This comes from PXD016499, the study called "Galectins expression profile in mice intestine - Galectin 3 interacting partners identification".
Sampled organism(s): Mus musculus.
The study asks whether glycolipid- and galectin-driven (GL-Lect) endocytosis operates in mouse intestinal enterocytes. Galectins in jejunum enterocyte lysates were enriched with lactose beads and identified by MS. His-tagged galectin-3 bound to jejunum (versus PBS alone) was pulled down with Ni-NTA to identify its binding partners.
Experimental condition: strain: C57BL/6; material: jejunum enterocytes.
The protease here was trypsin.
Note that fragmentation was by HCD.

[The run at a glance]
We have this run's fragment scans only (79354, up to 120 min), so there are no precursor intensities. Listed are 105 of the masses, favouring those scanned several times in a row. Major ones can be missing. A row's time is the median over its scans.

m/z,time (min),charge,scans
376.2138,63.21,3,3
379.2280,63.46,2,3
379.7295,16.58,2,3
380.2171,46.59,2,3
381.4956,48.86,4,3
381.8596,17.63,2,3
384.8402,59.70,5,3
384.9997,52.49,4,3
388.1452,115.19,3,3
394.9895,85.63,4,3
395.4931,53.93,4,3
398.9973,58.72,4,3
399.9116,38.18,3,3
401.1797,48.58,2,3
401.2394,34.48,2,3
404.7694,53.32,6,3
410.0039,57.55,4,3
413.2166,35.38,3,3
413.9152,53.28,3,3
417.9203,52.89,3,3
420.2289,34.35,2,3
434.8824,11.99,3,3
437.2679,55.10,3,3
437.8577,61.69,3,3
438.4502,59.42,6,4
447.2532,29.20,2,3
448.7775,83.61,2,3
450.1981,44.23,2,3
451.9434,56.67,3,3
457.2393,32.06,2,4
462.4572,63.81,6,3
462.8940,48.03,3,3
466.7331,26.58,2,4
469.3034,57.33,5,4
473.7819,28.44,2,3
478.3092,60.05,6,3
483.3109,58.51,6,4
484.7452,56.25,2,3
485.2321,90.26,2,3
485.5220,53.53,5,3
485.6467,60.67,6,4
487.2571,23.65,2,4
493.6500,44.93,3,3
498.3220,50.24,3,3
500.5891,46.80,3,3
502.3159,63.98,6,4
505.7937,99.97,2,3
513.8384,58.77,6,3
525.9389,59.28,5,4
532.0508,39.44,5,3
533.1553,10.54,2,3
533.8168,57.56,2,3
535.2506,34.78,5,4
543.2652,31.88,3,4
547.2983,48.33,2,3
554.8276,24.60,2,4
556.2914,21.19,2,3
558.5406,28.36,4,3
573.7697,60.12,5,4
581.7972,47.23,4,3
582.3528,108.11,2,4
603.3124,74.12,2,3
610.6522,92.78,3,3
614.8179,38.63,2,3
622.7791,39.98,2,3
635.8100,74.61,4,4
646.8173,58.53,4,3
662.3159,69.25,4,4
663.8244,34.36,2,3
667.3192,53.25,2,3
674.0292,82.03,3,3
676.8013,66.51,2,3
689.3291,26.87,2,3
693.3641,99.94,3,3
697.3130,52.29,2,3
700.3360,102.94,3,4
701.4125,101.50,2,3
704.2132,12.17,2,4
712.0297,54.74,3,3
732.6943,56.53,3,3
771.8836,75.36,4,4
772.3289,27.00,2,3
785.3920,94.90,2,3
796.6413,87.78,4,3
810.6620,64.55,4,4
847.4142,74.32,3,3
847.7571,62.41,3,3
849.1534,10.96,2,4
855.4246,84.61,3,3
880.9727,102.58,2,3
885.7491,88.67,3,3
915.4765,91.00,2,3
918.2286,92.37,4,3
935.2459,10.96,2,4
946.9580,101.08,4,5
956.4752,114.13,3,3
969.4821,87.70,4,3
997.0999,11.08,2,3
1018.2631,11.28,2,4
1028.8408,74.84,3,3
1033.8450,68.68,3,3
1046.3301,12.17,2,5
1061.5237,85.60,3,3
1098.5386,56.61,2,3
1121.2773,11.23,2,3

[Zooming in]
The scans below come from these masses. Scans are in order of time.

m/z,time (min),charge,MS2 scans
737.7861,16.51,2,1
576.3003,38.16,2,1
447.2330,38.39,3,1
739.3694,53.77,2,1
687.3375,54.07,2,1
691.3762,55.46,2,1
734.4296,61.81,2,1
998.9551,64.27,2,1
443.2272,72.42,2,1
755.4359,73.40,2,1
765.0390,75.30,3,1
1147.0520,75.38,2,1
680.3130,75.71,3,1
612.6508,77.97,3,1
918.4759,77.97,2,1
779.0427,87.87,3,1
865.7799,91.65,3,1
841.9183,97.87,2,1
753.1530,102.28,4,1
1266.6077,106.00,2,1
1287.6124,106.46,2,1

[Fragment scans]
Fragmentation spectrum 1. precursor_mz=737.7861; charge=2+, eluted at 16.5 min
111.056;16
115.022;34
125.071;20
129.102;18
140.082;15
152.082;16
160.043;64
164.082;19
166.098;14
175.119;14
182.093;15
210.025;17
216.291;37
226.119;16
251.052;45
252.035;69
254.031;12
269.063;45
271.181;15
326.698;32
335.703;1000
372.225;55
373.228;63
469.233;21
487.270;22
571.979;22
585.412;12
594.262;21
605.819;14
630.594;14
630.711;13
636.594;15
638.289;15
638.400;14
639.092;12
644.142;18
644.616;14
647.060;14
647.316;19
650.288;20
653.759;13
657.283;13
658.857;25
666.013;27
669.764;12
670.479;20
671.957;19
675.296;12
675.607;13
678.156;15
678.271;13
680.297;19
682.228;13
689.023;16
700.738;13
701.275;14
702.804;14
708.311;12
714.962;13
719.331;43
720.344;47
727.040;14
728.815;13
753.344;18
What each peak is: none
Top candidate: unassigned

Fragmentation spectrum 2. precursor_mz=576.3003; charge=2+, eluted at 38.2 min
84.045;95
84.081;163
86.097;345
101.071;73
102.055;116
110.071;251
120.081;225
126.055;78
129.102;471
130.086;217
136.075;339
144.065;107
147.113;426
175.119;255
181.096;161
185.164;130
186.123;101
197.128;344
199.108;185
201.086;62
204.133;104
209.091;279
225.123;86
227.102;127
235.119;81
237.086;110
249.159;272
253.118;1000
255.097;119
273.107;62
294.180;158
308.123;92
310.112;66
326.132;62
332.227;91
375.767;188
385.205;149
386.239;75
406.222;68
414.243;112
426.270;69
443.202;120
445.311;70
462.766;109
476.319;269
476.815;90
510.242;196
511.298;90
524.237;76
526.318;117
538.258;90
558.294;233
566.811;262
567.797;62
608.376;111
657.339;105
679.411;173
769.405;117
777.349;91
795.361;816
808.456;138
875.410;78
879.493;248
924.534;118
What each peak is: [(129.102, "y1-H2O"), (147.113, "y1"), (86.097, "L/I immonium"), (136.075, "Y immonium"), (879.493, "y8"), (130.086, "y1-NH3"), (679.411, "y6"), (84.081, "K-NH3 immonium"), (808.456, "y7"), (255.097, "b2-H2O"), (102.055, "E immonium"), (608.376, "y5"), (144.065, "a1"), (84.045, "E-H2O immonium"), (332.227, "y3"), (445.311, "y4"), (326.132, "b3-H2O"), (273.107, "b2")]
Top candidate: (ac)-ETAEAYLGKK
Chance of being right: 80%

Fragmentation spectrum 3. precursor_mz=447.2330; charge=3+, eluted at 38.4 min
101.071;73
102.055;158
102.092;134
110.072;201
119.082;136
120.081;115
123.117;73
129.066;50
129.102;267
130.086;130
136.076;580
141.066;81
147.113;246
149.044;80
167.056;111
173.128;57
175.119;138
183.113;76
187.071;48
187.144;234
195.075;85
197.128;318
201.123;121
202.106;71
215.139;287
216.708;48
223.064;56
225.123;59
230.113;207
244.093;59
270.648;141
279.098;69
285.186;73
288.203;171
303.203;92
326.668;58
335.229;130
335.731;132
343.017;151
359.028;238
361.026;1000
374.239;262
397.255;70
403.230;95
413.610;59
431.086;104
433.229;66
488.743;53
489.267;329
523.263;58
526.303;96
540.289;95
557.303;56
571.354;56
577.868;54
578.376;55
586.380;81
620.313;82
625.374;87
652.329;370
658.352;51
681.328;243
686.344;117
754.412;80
What each peak is: [(129.102, "y1-H2O"), (147.113, "y1"), (230.113, "b2"), (110.072, "H immonium"), (102.055, "E immonium"), (130.086, "y1-NH3"), (526.303, "y4"), (625.374, "y5"), (754.412, "y6"), (101.071, "Q immonium"), (397.255, "y3"), (433.229, "y7-NH3++")]
Top candidate: TQVEQEVEHLK
Chance of being right: 90%
Likely interfering peptide: ELYDAGVK [z=2] - y3 303.203, y4 374.239, y5 489.267, y6 652.329

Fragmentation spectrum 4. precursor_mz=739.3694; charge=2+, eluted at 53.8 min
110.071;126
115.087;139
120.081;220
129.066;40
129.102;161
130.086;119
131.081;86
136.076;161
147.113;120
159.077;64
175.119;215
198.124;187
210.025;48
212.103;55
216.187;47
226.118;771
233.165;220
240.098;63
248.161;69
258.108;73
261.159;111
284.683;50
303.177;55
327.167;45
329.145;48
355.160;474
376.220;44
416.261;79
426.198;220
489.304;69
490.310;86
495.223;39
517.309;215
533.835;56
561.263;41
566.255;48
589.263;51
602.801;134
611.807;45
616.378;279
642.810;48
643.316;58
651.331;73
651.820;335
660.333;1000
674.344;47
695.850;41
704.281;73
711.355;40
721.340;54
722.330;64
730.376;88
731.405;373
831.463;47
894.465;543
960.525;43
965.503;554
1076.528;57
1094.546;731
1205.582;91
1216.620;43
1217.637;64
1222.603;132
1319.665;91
What each peak is: [(660.333, "y11++"), (226.118, "PQ internal"), (1094.546, "y9"), (965.503, "y8"), (894.465, "y7"), (355.160, "PQE internal"), (731.405, "y6"), (651.820, "y11-NH3++"), (616.378, "y5"), (426.198, "APQE internal"), (517.309, "y4"), (175.119, "y1"), (198.124, "PQ-CO internal"), (136.076, "Y immonium"), (602.801, "y10-H2O++"), (1222.603, "y10"), (1205.582, "y10-NH3"), (1319.665, "y11"), (131.081, "a2"), (416.261, "y3"), (651.331, "y11-H2O++"), (258.108, "QE internal"), (159.077, "b2"), (240.098, "QE-H2O internal"), (1076.528, "y9-H2O"), (303.177, "y2"), (589.263, "PQEAY internal"), (329.145, "QEA internal"), (566.255, "b6-H2O"), (611.807, "y10++"), (695.850, "y12++"), (495.223, "b5-H2O")]
Top candidate: SAPQEAYDVTLQR
Chance of being right: 99%

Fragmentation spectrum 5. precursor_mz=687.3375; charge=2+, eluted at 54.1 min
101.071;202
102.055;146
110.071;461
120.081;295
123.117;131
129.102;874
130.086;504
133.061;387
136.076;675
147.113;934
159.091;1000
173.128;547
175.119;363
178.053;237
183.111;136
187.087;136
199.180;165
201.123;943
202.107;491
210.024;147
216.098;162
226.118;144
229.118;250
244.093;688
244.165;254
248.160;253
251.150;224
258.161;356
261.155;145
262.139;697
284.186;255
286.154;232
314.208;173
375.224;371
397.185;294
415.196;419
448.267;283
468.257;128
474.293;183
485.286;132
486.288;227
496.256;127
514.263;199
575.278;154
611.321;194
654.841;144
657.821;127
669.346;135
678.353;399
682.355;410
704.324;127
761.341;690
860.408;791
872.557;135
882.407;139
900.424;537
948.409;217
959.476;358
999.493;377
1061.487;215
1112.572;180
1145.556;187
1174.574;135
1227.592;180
What each peak is: [(159.091, "W immonium"), (201.123, "a2"), (147.113, "y1"), (129.102, "y1-H2O"), (860.408, "y8"), (761.341, "y7"), (130.086, "y1-NH3"), (415.196, "b3"), (959.476, "y9"), (397.185, "b3-H2O"), (229.118, "b2"), (101.071, "Q immonium"), (514.263, "b4"), (1145.556, "y10"), (1227.592, "y11-NH3"), (575.278, "y5"), (102.055, "a1"), (261.155, "y2"), (704.324, "y6"), (496.256, "b4-H2O")]
Top candidate: EVWVVGEQGENK
Chance of being right: 99%

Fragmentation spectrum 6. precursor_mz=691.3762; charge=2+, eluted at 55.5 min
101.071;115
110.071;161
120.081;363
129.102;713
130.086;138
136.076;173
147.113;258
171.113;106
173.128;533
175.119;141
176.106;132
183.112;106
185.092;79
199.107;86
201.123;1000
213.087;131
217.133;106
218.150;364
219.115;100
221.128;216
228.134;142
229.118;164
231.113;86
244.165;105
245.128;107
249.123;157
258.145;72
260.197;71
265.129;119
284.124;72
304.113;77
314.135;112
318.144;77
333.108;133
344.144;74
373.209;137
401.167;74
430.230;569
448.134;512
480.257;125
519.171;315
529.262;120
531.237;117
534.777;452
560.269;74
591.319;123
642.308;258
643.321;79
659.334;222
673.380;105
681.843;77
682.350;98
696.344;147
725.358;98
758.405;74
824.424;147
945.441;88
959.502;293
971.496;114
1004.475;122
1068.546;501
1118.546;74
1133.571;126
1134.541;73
What each peak is: [(201.123, "b2"), (129.102, "y1-H2O"), (173.128, "a2"), (1068.546, "y9"), (534.777, "y9++"), (120.081, "F immonium"), (147.113, "y1"), (110.071, "H immonium"), (696.344, "PFVNTH internal"), (824.424, "y7"), (130.086, "y1-NH3"), (373.209, "y3"), (591.319, "y10++"), (971.496, "y8"), (183.112, "b2-H2O"), (725.358, "y6"), (258.145, "y2-H2O")]
Top candidate: TVLPFVNTHPEK
Chance of being right: 99%
Likely interfering peptide: IDDPTDSKPEDWDKPEHIPDPDAK [z=4] - y2 218.150, b2 229.118, b3 344.144, y4 430.230, y6 642.308, y10 1118.546

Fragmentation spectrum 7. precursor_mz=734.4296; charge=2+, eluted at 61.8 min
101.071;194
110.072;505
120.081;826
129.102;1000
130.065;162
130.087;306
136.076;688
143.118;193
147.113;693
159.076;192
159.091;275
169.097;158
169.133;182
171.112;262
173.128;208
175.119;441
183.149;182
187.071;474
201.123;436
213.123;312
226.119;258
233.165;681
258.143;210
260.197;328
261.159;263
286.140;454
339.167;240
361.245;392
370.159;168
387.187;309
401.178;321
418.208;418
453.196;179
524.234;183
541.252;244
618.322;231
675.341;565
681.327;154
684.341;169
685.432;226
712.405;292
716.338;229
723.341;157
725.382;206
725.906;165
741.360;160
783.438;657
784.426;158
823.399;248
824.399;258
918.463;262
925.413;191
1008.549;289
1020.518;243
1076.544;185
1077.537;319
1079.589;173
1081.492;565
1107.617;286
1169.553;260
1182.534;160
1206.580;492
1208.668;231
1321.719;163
What each peak is: [(129.102, "y1-H2O"), (147.113, "y1"), (783.438, "b7"), (361.245, "y3"), (260.197, "y2"), (401.178, "b3"), (130.087, "y1-NH3"), (712.405, "b6"), (1008.549, "b10"), (1107.617, "b11"), (226.119, "PAG internal"), (1208.668, "b12"), (258.143, "GVT internal")]
Top candidate: REDLVVAPAGVTLK
Chance of being right: 99%

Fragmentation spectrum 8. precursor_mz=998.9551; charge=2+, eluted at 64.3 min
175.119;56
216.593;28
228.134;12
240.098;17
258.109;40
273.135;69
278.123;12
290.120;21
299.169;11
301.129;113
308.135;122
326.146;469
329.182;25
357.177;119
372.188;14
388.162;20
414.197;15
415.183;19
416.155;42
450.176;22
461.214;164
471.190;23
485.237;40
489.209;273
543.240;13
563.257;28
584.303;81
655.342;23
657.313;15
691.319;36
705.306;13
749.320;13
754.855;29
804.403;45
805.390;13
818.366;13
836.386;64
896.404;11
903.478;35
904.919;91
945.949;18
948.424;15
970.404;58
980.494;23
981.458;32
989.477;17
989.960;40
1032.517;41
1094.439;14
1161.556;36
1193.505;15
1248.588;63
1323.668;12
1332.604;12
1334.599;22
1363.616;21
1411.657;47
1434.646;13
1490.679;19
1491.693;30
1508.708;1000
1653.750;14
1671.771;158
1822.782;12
What each peak is: [(1508.708, "y12"), (326.146, "b3"), (489.209, "b4"), (461.214, "a4"), (1671.771, "y13"), (308.135, "b3-H2O"), (301.129, "HY internal"), (904.919, "y14++"), (273.135, "HY-CO internal"), (836.386, "y13++"), (1248.588, "y10"), (175.119, "y1"), (1411.657, "y11"), (804.403, "y6"), (1032.517, "y8"), (989.960, "precursor-H2O++"), (1161.556, "y9"), (691.319, "y5"), (903.478, "y7"), (1491.693, "y12-NH3"), (754.855, "y12++"), (563.257, "y4"), (471.190, "b4-H2O"), (450.176, "y3"), (388.162, "SHY internal"), (1490.679, "y12-H2O"), (948.424, "y15++"), (1193.505, "b10"), (1094.439, "b9"), (1653.750, "y13-H2O"), (1434.646, "b12"), (749.320, "b6"), (705.306, "PYSEEV internal"), (1822.782, "b15"), (896.404, "y14-NH3++")]
Top candidate: TSHYPYSEEVLQLC(cam)DR
Chance of being right: 99%

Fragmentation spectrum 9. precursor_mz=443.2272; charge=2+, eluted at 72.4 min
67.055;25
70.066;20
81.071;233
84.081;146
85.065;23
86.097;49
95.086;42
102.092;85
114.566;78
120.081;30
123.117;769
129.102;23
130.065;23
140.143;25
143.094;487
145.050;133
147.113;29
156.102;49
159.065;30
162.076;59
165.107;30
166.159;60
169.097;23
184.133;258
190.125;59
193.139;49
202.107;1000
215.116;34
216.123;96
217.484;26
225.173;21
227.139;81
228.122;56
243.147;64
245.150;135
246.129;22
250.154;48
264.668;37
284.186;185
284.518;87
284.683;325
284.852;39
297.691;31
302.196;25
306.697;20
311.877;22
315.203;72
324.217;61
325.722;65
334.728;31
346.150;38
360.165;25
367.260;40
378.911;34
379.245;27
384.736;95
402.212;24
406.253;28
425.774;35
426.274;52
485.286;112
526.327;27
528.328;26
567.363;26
What each peak is: [(84.081, "K-NH3 immonium"), (315.203, "y3"), (86.097, "L/I immonium"), (147.113, "y1"), (129.102, "y1-H2O"), (70.066, "P immonium")]
Top candidate: (ac)-NWLDPAK
Chance of being right: 80%

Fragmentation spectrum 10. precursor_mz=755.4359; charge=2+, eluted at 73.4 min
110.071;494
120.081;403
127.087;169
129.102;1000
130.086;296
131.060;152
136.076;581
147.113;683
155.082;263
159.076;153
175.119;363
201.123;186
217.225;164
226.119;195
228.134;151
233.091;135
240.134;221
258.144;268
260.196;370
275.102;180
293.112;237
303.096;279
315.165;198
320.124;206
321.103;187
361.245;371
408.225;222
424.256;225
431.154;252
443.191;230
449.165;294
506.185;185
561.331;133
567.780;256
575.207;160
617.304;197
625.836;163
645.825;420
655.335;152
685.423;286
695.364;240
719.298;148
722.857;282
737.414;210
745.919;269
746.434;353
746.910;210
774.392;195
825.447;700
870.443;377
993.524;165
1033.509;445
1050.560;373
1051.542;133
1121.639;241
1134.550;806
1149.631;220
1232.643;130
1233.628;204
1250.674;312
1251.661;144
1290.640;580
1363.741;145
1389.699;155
What each peak is: [(129.102, "y1-H2O"), (825.447, "b7"), (147.113, "y1"), (1050.560, "b10"), (361.245, "y3"), (260.196, "y2"), (746.434, "precursor-H2O++"), (1250.674, "b12"), (130.086, "y1-NH3"), (685.423, "y7"), (258.144, "GVT internal"), (443.191, "b3"), (240.134, "APA internal"), (1149.631, "b11"), (746.910, "precursor-NH3++"), (1233.628, "b12-NH3"), (226.119, "PAG internal"), (993.524, "b9"), (625.836, "b12++"), (655.335, "b5"), (228.134, "AGV internal"), (1363.741, "b13"), (1232.643, "b12-H2O")]
Top candidate: (ac)-REDLVVAPAGVTLK
Chance of being right: 30%

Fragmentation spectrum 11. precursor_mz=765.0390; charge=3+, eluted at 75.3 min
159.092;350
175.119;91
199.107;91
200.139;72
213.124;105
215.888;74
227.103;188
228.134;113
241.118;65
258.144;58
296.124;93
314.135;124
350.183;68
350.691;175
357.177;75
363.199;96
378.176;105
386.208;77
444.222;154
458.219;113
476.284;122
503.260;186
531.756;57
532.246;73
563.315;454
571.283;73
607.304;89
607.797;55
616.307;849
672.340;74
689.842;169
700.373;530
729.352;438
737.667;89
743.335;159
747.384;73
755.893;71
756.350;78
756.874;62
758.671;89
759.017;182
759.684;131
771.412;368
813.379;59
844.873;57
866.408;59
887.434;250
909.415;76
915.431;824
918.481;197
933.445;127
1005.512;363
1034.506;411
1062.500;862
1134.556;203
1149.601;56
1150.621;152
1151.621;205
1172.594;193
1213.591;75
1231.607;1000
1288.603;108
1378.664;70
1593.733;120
What each peak is: [(1231.607, "y11"), (1062.500, "b9"), (616.307, "y11++"), (915.431, "b8"), (700.373, "y6"), (563.315, "y5"), (729.352, "b7"), (1034.506, "a9"), (771.412, "y7"), (1005.512, "y9"), (159.092, "W immonium"), (887.434, "a8"), (1134.556, "y10"), (918.481, "y8"), (227.103, "PE internal"), (503.260, "y9++"), (350.691, "y6++"), (689.842, "y12++"), (314.135, "PES internal"), (476.284, "y4"), (1593.733, "b14"), (458.219, "b8++"), (1288.603, "b11"), (363.199, "y3"), (296.124, "PES-H2O internal"), (199.107, "PE-CO internal"), (175.119, "y1"), (607.304, "y11-H2O++"), (386.208, "y7++"), (909.415, "b16++"), (1213.591, "y11-H2O"), (571.283, "b5"), (1378.664, "y12"), (531.756, "b9++"), (607.797, "y11-NH3++")]
Top candidate: LRDGETGWFPESFAHSITSR
Chance of being right: 99%

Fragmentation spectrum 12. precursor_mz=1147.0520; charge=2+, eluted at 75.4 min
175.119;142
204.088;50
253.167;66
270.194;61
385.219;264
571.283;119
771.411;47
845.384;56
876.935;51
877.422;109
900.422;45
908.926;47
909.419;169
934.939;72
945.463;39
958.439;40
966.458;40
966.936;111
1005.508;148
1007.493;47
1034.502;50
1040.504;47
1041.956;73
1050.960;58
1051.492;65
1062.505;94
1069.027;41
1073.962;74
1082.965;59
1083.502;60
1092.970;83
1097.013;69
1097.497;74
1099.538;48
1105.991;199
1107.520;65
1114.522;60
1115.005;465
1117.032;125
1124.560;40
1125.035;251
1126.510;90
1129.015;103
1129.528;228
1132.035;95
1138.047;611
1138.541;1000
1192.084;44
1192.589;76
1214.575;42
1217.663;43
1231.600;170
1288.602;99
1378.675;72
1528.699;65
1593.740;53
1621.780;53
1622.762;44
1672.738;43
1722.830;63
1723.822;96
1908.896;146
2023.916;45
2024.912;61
Same neutral mass as scan 11, at another charge and at about the same time. The peaks in common include scan 11's b11, b14, b16++, y1, y7, y9, y11 and y12.
What each peak is: [(1138.541, "precursor-NH3++"), (1138.047, "precursor-H2O++"), (385.219, "b3"), (1231.600, "y11"), (909.419, "b16++"), (1005.508, "y9"), (1908.896, "y17"), (175.119, "y1"), (571.283, "b5"), (1288.602, "b11"), (1723.822, "y15 13C"), (1062.505, "b9"), (1378.675, "y12"), (253.167, "b2-NH3"), (1051.492, "b19-NH3++"), (1722.830, "y15"), (2024.912, "y18 13C"), (270.194, "b2"), (1593.740, "b14"), (1621.780, "y14"), (1034.502, "a9"), (1007.493, "b18-H2O++"), (771.411, "y7"), (2023.916, "y18"), (900.422, "b16-H2O++"), (1214.575, "y11-NH3")]
Top candidate: LRDGETGWFPESFAHSITSR
Chance of being right: 99%

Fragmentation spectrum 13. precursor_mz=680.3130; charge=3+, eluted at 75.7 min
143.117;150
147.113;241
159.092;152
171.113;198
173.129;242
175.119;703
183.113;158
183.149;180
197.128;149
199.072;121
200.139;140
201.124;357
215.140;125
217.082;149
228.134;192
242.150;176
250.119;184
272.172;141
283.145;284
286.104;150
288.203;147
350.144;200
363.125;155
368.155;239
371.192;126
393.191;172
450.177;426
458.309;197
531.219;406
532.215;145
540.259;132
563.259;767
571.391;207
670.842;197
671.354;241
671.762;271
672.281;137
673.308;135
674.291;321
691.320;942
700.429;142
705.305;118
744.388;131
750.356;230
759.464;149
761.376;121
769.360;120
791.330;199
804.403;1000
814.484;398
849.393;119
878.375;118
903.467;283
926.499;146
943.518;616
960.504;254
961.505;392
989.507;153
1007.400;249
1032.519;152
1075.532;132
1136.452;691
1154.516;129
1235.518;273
Relative to scan 8, the neutral mass is about 42.02 Da heavier. Recurring here: that scan's y1, y3, y4, y5, y6, y7 and y8. Shifted by that mass: scan 8's b4 to 531.219, b6 to 791.330, b9 to 1136.452, b10 to 1235.518.
What each peak is: [(804.403, "y6"), (691.320, "y5"), (563.259, "y4"), (175.119, "y1"), (1136.452, "b9"), (450.177, "y3"), (531.219, "b4"), (674.291, "y5-NH3"), (903.467, "y7"), (1235.518, "b10"), (1007.400, "b8"), (368.155, "b3"), (350.144, "b3-H2O"), (791.330, "b6"), (242.150, "LQ internal"), (1032.519, "y8"), (217.082, "SE internal"), (673.308, "y5-H2O"), (199.072, "SE-H2O internal"), (705.305, "PYSEEV internal"), (878.375, "b7")]
Top candidate: (ac)-TSHYPYSEEVLQLC(cam)DR
Chance of being right: 65%

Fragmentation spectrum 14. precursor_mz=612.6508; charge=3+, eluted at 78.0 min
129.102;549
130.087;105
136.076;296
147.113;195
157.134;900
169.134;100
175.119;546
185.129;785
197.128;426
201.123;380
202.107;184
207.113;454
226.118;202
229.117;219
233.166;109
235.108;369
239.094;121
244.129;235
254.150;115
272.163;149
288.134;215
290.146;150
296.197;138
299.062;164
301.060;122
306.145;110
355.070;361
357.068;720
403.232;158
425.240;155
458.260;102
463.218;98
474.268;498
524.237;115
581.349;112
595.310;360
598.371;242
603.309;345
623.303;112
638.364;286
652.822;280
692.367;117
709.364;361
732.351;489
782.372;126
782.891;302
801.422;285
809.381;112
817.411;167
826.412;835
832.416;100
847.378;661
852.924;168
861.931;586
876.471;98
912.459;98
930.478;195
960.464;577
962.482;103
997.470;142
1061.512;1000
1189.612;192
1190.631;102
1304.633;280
What each peak is: [(1061.512, "y9"), (157.134, "a2"), (826.412, "y14++"), (185.129, "b2"), (847.378, "y7"), (861.931, "y15++"), (960.464, "y8"), (175.119, "y1"), (474.268, "y4"), (732.351, "y6"), (207.113, "SF-CO internal"), (201.123, "LD-CO internal"), (235.108, "SF internal"), (709.364, "y12++"), (595.310, "y10++"), (603.309, "y5"), (782.891, "y13++"), (652.822, "y11++"), (1304.633, "y11"), (244.129, "DK internal"), (229.117, "LD internal"), (288.134, "ASF-H2O internal"), (1189.612, "y10"), (852.924, "y15-H2O++"), (817.411, "y14-H2O++"), (403.232, "y3"), (290.146, "y2"), (272.163, "b3"), (254.150, "b3-H2O"), (306.145, "ASF internal"), (458.260, "LDKT internal"), (463.218, "SFLD internal")]
Top candidate: IASFLDKTLDEEALDR
Chance of being right: 99%

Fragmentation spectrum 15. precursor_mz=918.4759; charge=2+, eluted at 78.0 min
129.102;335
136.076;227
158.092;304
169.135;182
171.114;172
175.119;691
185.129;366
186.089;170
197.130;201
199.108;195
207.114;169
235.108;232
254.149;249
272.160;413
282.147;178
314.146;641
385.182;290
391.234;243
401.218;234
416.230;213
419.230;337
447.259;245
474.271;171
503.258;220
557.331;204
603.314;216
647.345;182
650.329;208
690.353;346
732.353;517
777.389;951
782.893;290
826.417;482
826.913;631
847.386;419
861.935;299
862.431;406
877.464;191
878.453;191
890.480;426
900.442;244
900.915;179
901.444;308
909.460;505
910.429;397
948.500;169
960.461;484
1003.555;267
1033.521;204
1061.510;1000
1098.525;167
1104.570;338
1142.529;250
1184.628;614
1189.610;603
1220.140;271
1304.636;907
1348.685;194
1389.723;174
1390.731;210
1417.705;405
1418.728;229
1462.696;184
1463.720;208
The same neutral mass as scan 14, at another charge and at about the same time. Shared peaks include that scan's y7, y8, y9, y10, y11, y13++, y14++ and y15++.
What each peak is: [(1061.510, "y9"), (1304.636, "y11"), (175.119, "y1"), (826.913, "y14++ 13C"), (1189.610, "y10"), (732.353, "y6"), (909.460, "precursor-H2O++"), (960.461, "y8"), (826.417, "y14++"), (847.386, "y7"), (272.160, "b3"), (862.431, "y15++ 13C"), (1417.705, "y12"), (185.129, "b2"), (419.230, "b4"), (158.092, "y1-NH3"), (861.935, "y15++"), (782.893, "y13++"), (254.149, "b3-H2O"), (391.234, "a4"), (401.218, "b4-H2O"), (235.108, "SF internal"), (603.314, "y5"), (647.345, "b6"), (474.271, "y4"), (207.114, "SF-CO internal")]
Top candidate: IASFLDKTLDEEALDR
Chance of being right: 99%

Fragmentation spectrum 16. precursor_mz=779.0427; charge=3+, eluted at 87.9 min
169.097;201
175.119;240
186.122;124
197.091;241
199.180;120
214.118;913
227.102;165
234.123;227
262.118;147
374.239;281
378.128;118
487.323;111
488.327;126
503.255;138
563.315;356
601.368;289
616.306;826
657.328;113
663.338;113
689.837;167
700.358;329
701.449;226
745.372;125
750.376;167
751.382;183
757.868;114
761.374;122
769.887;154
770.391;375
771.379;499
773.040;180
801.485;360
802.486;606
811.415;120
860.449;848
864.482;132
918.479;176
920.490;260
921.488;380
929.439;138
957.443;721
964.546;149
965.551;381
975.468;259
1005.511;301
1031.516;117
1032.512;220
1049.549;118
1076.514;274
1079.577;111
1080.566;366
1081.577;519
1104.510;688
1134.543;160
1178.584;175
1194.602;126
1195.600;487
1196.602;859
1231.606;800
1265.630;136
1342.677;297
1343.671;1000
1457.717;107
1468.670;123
What each peak is: [(214.118, "b3++"), (616.306, "y11++"), (1231.606, "y11"), (957.443, "b8"), (1104.510, "b9"), (563.315, "y5"), (1005.511, "y9"), (1076.514, "a9"), (175.119, "y1"), (773.040, "precursor-H2O+++"), (918.479, "y8"), (689.837, "y12++"), (1134.543, "y10"), (503.255, "y9++")]
Top candidate: (ac)-LRDGETGWFPESFAHSITSR
Chance of being right: 25%

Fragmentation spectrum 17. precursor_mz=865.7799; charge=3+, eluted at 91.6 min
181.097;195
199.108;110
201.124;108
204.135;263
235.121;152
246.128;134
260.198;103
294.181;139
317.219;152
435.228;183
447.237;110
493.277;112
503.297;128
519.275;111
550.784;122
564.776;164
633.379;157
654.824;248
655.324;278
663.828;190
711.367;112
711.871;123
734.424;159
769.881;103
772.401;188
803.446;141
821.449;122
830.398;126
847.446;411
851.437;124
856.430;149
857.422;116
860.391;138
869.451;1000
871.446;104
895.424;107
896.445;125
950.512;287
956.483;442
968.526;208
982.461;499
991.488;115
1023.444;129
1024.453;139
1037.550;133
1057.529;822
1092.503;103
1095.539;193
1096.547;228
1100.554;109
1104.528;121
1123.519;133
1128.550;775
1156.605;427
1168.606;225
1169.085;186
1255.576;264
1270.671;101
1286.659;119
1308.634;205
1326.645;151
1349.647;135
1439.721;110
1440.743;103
What each peak is: [(869.451, "y7"), (1057.529, "y9"), (1128.550, "b10"), (956.483, "y8"), (1156.605, "y10"), (950.512, "b9-H2O"), (655.324, "b12-H2O++ 13C"), (654.824, "b12-H2O++"), (968.526, "b9"), (1308.634, "b12-H2O"), (181.097, "PT-H2O internal"), (663.828, "b12++"), (772.401, "y6"), (435.228, "y7++"), (564.776, "b10++"), (734.424, "b7"), (633.379, "b6"), (1326.645, "b12"), (803.446, "b8-H2O"), (851.437, "y7-H2O"), (711.871, "b13-H2O++ 13C"), (821.449, "b8"), (711.367, "b13-H2O++"), (199.108, "PT internal"), (447.237, "y3"), (1439.721, "b13"), (1100.554, "a10"), (201.124, "LS internal")]
Top candidate: (+26)-LLSHGVTSFC(cam)PTLVTSPPEVYHK
Chance of being right: 65%

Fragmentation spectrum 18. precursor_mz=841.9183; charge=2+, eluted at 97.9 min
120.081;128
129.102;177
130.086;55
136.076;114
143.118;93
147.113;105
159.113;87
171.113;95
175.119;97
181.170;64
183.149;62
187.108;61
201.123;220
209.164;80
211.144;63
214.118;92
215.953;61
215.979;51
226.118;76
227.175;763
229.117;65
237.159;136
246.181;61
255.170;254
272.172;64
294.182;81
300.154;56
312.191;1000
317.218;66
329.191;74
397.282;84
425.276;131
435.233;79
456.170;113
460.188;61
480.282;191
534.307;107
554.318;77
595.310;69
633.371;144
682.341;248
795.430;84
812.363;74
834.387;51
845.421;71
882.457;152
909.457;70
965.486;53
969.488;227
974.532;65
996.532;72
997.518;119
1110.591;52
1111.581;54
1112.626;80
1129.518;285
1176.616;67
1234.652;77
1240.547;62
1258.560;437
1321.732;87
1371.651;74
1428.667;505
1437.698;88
What each peak is: [(312.191, "b3"), (227.175, "a2"), (1428.667, "y13"), (1258.560, "y11"), (1129.518, "y10"), (255.170, "b2"), (682.341, "y6"), (969.488, "y9"), (201.123, "SI internal"), (480.282, "y4"), (129.102, "y1-H2O"), (882.457, "y8"), (237.159, "b2-H2O"), (425.276, "b4"), (136.076, "Y immonium"), (147.113, "y1"), (171.113, "IG internal"), (143.118, "IG-CO internal"), (795.430, "y7"), (397.282, "a4"), (294.182, "b3-H2O"), (554.318, "b5"), (1371.651, "y12"), (595.310, "y5"), (317.218, "y3"), (1240.547, "y11-H2O"), (460.188, "GIEC(cam) internal"), (246.181, "y2"), (300.154, "GIE internal"), (130.086, "y1-NH3")]
Top candidate: (ac)-VIGIEC(cam)SSISDYAVK
Chance of being right: 80%

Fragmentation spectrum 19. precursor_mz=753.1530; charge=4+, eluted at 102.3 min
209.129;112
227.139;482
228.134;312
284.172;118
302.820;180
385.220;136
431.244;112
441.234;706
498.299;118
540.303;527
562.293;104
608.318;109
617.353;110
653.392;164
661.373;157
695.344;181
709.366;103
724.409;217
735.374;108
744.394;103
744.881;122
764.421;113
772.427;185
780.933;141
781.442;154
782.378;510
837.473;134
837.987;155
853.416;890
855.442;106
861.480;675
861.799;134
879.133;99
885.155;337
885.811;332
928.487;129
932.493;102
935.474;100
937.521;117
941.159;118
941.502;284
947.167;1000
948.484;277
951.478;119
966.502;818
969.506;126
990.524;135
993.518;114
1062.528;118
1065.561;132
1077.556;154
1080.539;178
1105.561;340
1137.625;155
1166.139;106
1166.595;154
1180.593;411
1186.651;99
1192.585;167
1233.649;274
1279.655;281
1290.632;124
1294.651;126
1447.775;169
What each peak is: [(947.167, "y26+++"), (861.480, "y23+++"), (1105.561, "y9"), (885.155, "y24+++"), (228.134, "b3"), (1233.649, "y10"), (772.427, "y13-NH3++"), (1447.775, "y12"), (661.373, "y5"), (781.442, "y13++ 13C"), (1166.595, "b23-NH3++"), (780.933, "y13++"), (385.220, "y3"), (990.524, "y8"), (837.473, "y14++"), (284.172, "y2"), (498.299, "y4"), (937.521, "y16++"), (608.318, "y10-H2O++"), (1166.139, "y20++")]
Top candidate: GLGEAGGHSQIESILITIKDDTIYLTHK
Chance of being right: 99%

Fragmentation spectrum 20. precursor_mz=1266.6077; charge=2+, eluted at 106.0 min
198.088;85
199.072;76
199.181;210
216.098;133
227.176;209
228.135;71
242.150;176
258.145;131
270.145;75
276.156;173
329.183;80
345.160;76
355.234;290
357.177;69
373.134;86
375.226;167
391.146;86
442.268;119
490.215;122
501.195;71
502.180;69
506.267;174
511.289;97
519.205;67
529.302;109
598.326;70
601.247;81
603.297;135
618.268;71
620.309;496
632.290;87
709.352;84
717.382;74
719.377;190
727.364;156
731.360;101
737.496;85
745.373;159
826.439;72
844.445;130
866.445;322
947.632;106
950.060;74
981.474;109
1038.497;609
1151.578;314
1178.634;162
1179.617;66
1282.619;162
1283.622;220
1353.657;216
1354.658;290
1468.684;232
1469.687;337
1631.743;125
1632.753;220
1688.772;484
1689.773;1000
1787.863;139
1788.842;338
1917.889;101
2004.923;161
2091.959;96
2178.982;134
What each peak is: [(1038.497, "y9"), (620.309, "y5"), (1688.772, "y15"), (1469.687, "y13 13C"), (866.445, "y7"), (1151.578, "y10"), (355.234, "b3"), (1354.658, "y12 13C"), (1468.684, "y13"), (1632.753, "y14 13C"), (1283.622, "y11 13C"), (1353.657, "y12"), (199.181, "a2"), (227.176, "b2"), (719.377, "y6"), (242.150, "LQ internal"), (506.267, "y4"), (276.156, "y2"), (375.226, "y3"), (1282.619, "y11"), (745.373, "b7"), (727.364, "b7-H2O"), (216.098, "QS internal"), (258.145, "y2-H2O"), (844.445, "b8"), (1631.743, "y14"), (442.268, "b4"), (981.474, "y8"), (529.302, "b5"), (511.289, "b5-H2O"), (391.146, "SSSE internal"), (198.088, "QS-H2O internal"), (329.183, "LQS internal"), (345.160, "VNM internal"), (717.382, "a7"), (826.439, "b8-H2O"), (598.326, "b6-H2O")]
Top candidate: ILQSSSEVGYDAMLGDFVNMVEK
Chance of being right: 99%

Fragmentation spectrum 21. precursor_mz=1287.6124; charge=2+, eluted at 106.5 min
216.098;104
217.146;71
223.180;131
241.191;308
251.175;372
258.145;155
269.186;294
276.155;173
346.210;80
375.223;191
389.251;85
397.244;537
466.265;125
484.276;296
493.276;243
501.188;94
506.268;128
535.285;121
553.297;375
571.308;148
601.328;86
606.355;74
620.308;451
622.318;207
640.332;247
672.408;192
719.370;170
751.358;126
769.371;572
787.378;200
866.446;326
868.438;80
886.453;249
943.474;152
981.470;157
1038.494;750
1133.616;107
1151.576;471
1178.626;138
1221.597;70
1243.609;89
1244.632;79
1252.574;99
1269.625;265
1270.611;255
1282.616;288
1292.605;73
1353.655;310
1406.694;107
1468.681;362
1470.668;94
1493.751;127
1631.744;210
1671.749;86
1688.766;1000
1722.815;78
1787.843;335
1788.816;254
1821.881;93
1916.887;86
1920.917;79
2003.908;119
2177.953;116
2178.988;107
Relative to scan 20, this peptide measures about 42.01 Da heavier. Shared peaks include that scan's y8, y9, y10, y11, y12, y13, y14 and y15. Shifted by that mass: that scan's b2 to 269.186, b3 to 397.244, b4 to 484.276, b5 to 571.308, b7 to 787.378.
What each peak is: [(1688.766, "y15"), (1038.494, "y9"), (769.371, "b7-H2O"), (397.244, "b3"), (1151.576, "y10"), (620.308, "y5"), (553.297, "b5-H2O"), (251.175, "b2-H2O"), (1468.681, "y13"), (1787.843, "y16"), (866.446, "y7"), (1353.655, "y12"), (241.191, "a2"), (484.276, "b4"), (269.186, "b2"), (1282.616, "y11"), (886.453, "b8"), (640.332, "b6-H2O"), (1631.744, "y14"), (787.378, "b7"), (375.223, "y3"), (276.155, "y2"), (719.370, "y6"), (981.470, "y8"), (258.145, "y2-H2O"), (943.474, "b9"), (571.308, "b5"), (506.268, "y4"), (466.265, "b4-H2O"), (2003.908, "y18"), (216.098, "QS internal"), (1671.749, "y15-NH3"), (1916.887, "y17"), (868.438, "b8-H2O"), (1292.605, "b12")]
Top candidate: (ac)-ILQSSSEVGYDAMLGDFVNMVEK
Chance of being right: 90%

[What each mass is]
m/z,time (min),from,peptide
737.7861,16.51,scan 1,unassigned
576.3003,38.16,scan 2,(ac)-ETAEAYLGKK (uncertain)
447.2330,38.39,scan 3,TQVEQEVEHLK
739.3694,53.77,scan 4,SAPQEAYDVTLQR
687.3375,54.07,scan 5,EVWVVGEQGENK
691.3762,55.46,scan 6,TVLPFVNTHPEK
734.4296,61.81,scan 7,REDLVVAPAGVTLK
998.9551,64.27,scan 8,TSHYPYSEEVLQLC(cam)DR
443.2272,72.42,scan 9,(ac)-NWLDPAK (uncertain)
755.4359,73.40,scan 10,(ac)-REDLVVAPAGVTLK (only a guess)
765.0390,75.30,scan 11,LRDGETGWFPESFAHSITSR
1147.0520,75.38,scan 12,LRDGETGWFPESFAHSITSR
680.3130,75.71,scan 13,(ac)-TSHYPYSEEVLQLC(cam)DR (uncertain)
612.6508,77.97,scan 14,IASFLDKTLDEEALDR
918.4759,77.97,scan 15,IASFLDKTLDEEALDR
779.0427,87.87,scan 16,(ac)-LRDGETGWFPESFAHSITSR (only a guess)
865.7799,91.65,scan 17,(+26)-LLSHGVTSFC(cam)PTLVTSPPEVYHK (uncertain)
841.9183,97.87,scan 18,(ac)-VIGIEC(cam)SSISDYAVK (uncertain)
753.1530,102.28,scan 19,GLGEAGGHSQIESILITIKDDTIYLTHK
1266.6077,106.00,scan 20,ILQSSSEVGYDAMLGDFVNMVEK
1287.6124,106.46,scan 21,(ac)-ILQSSSEVGYDAMLGDFVNMVEK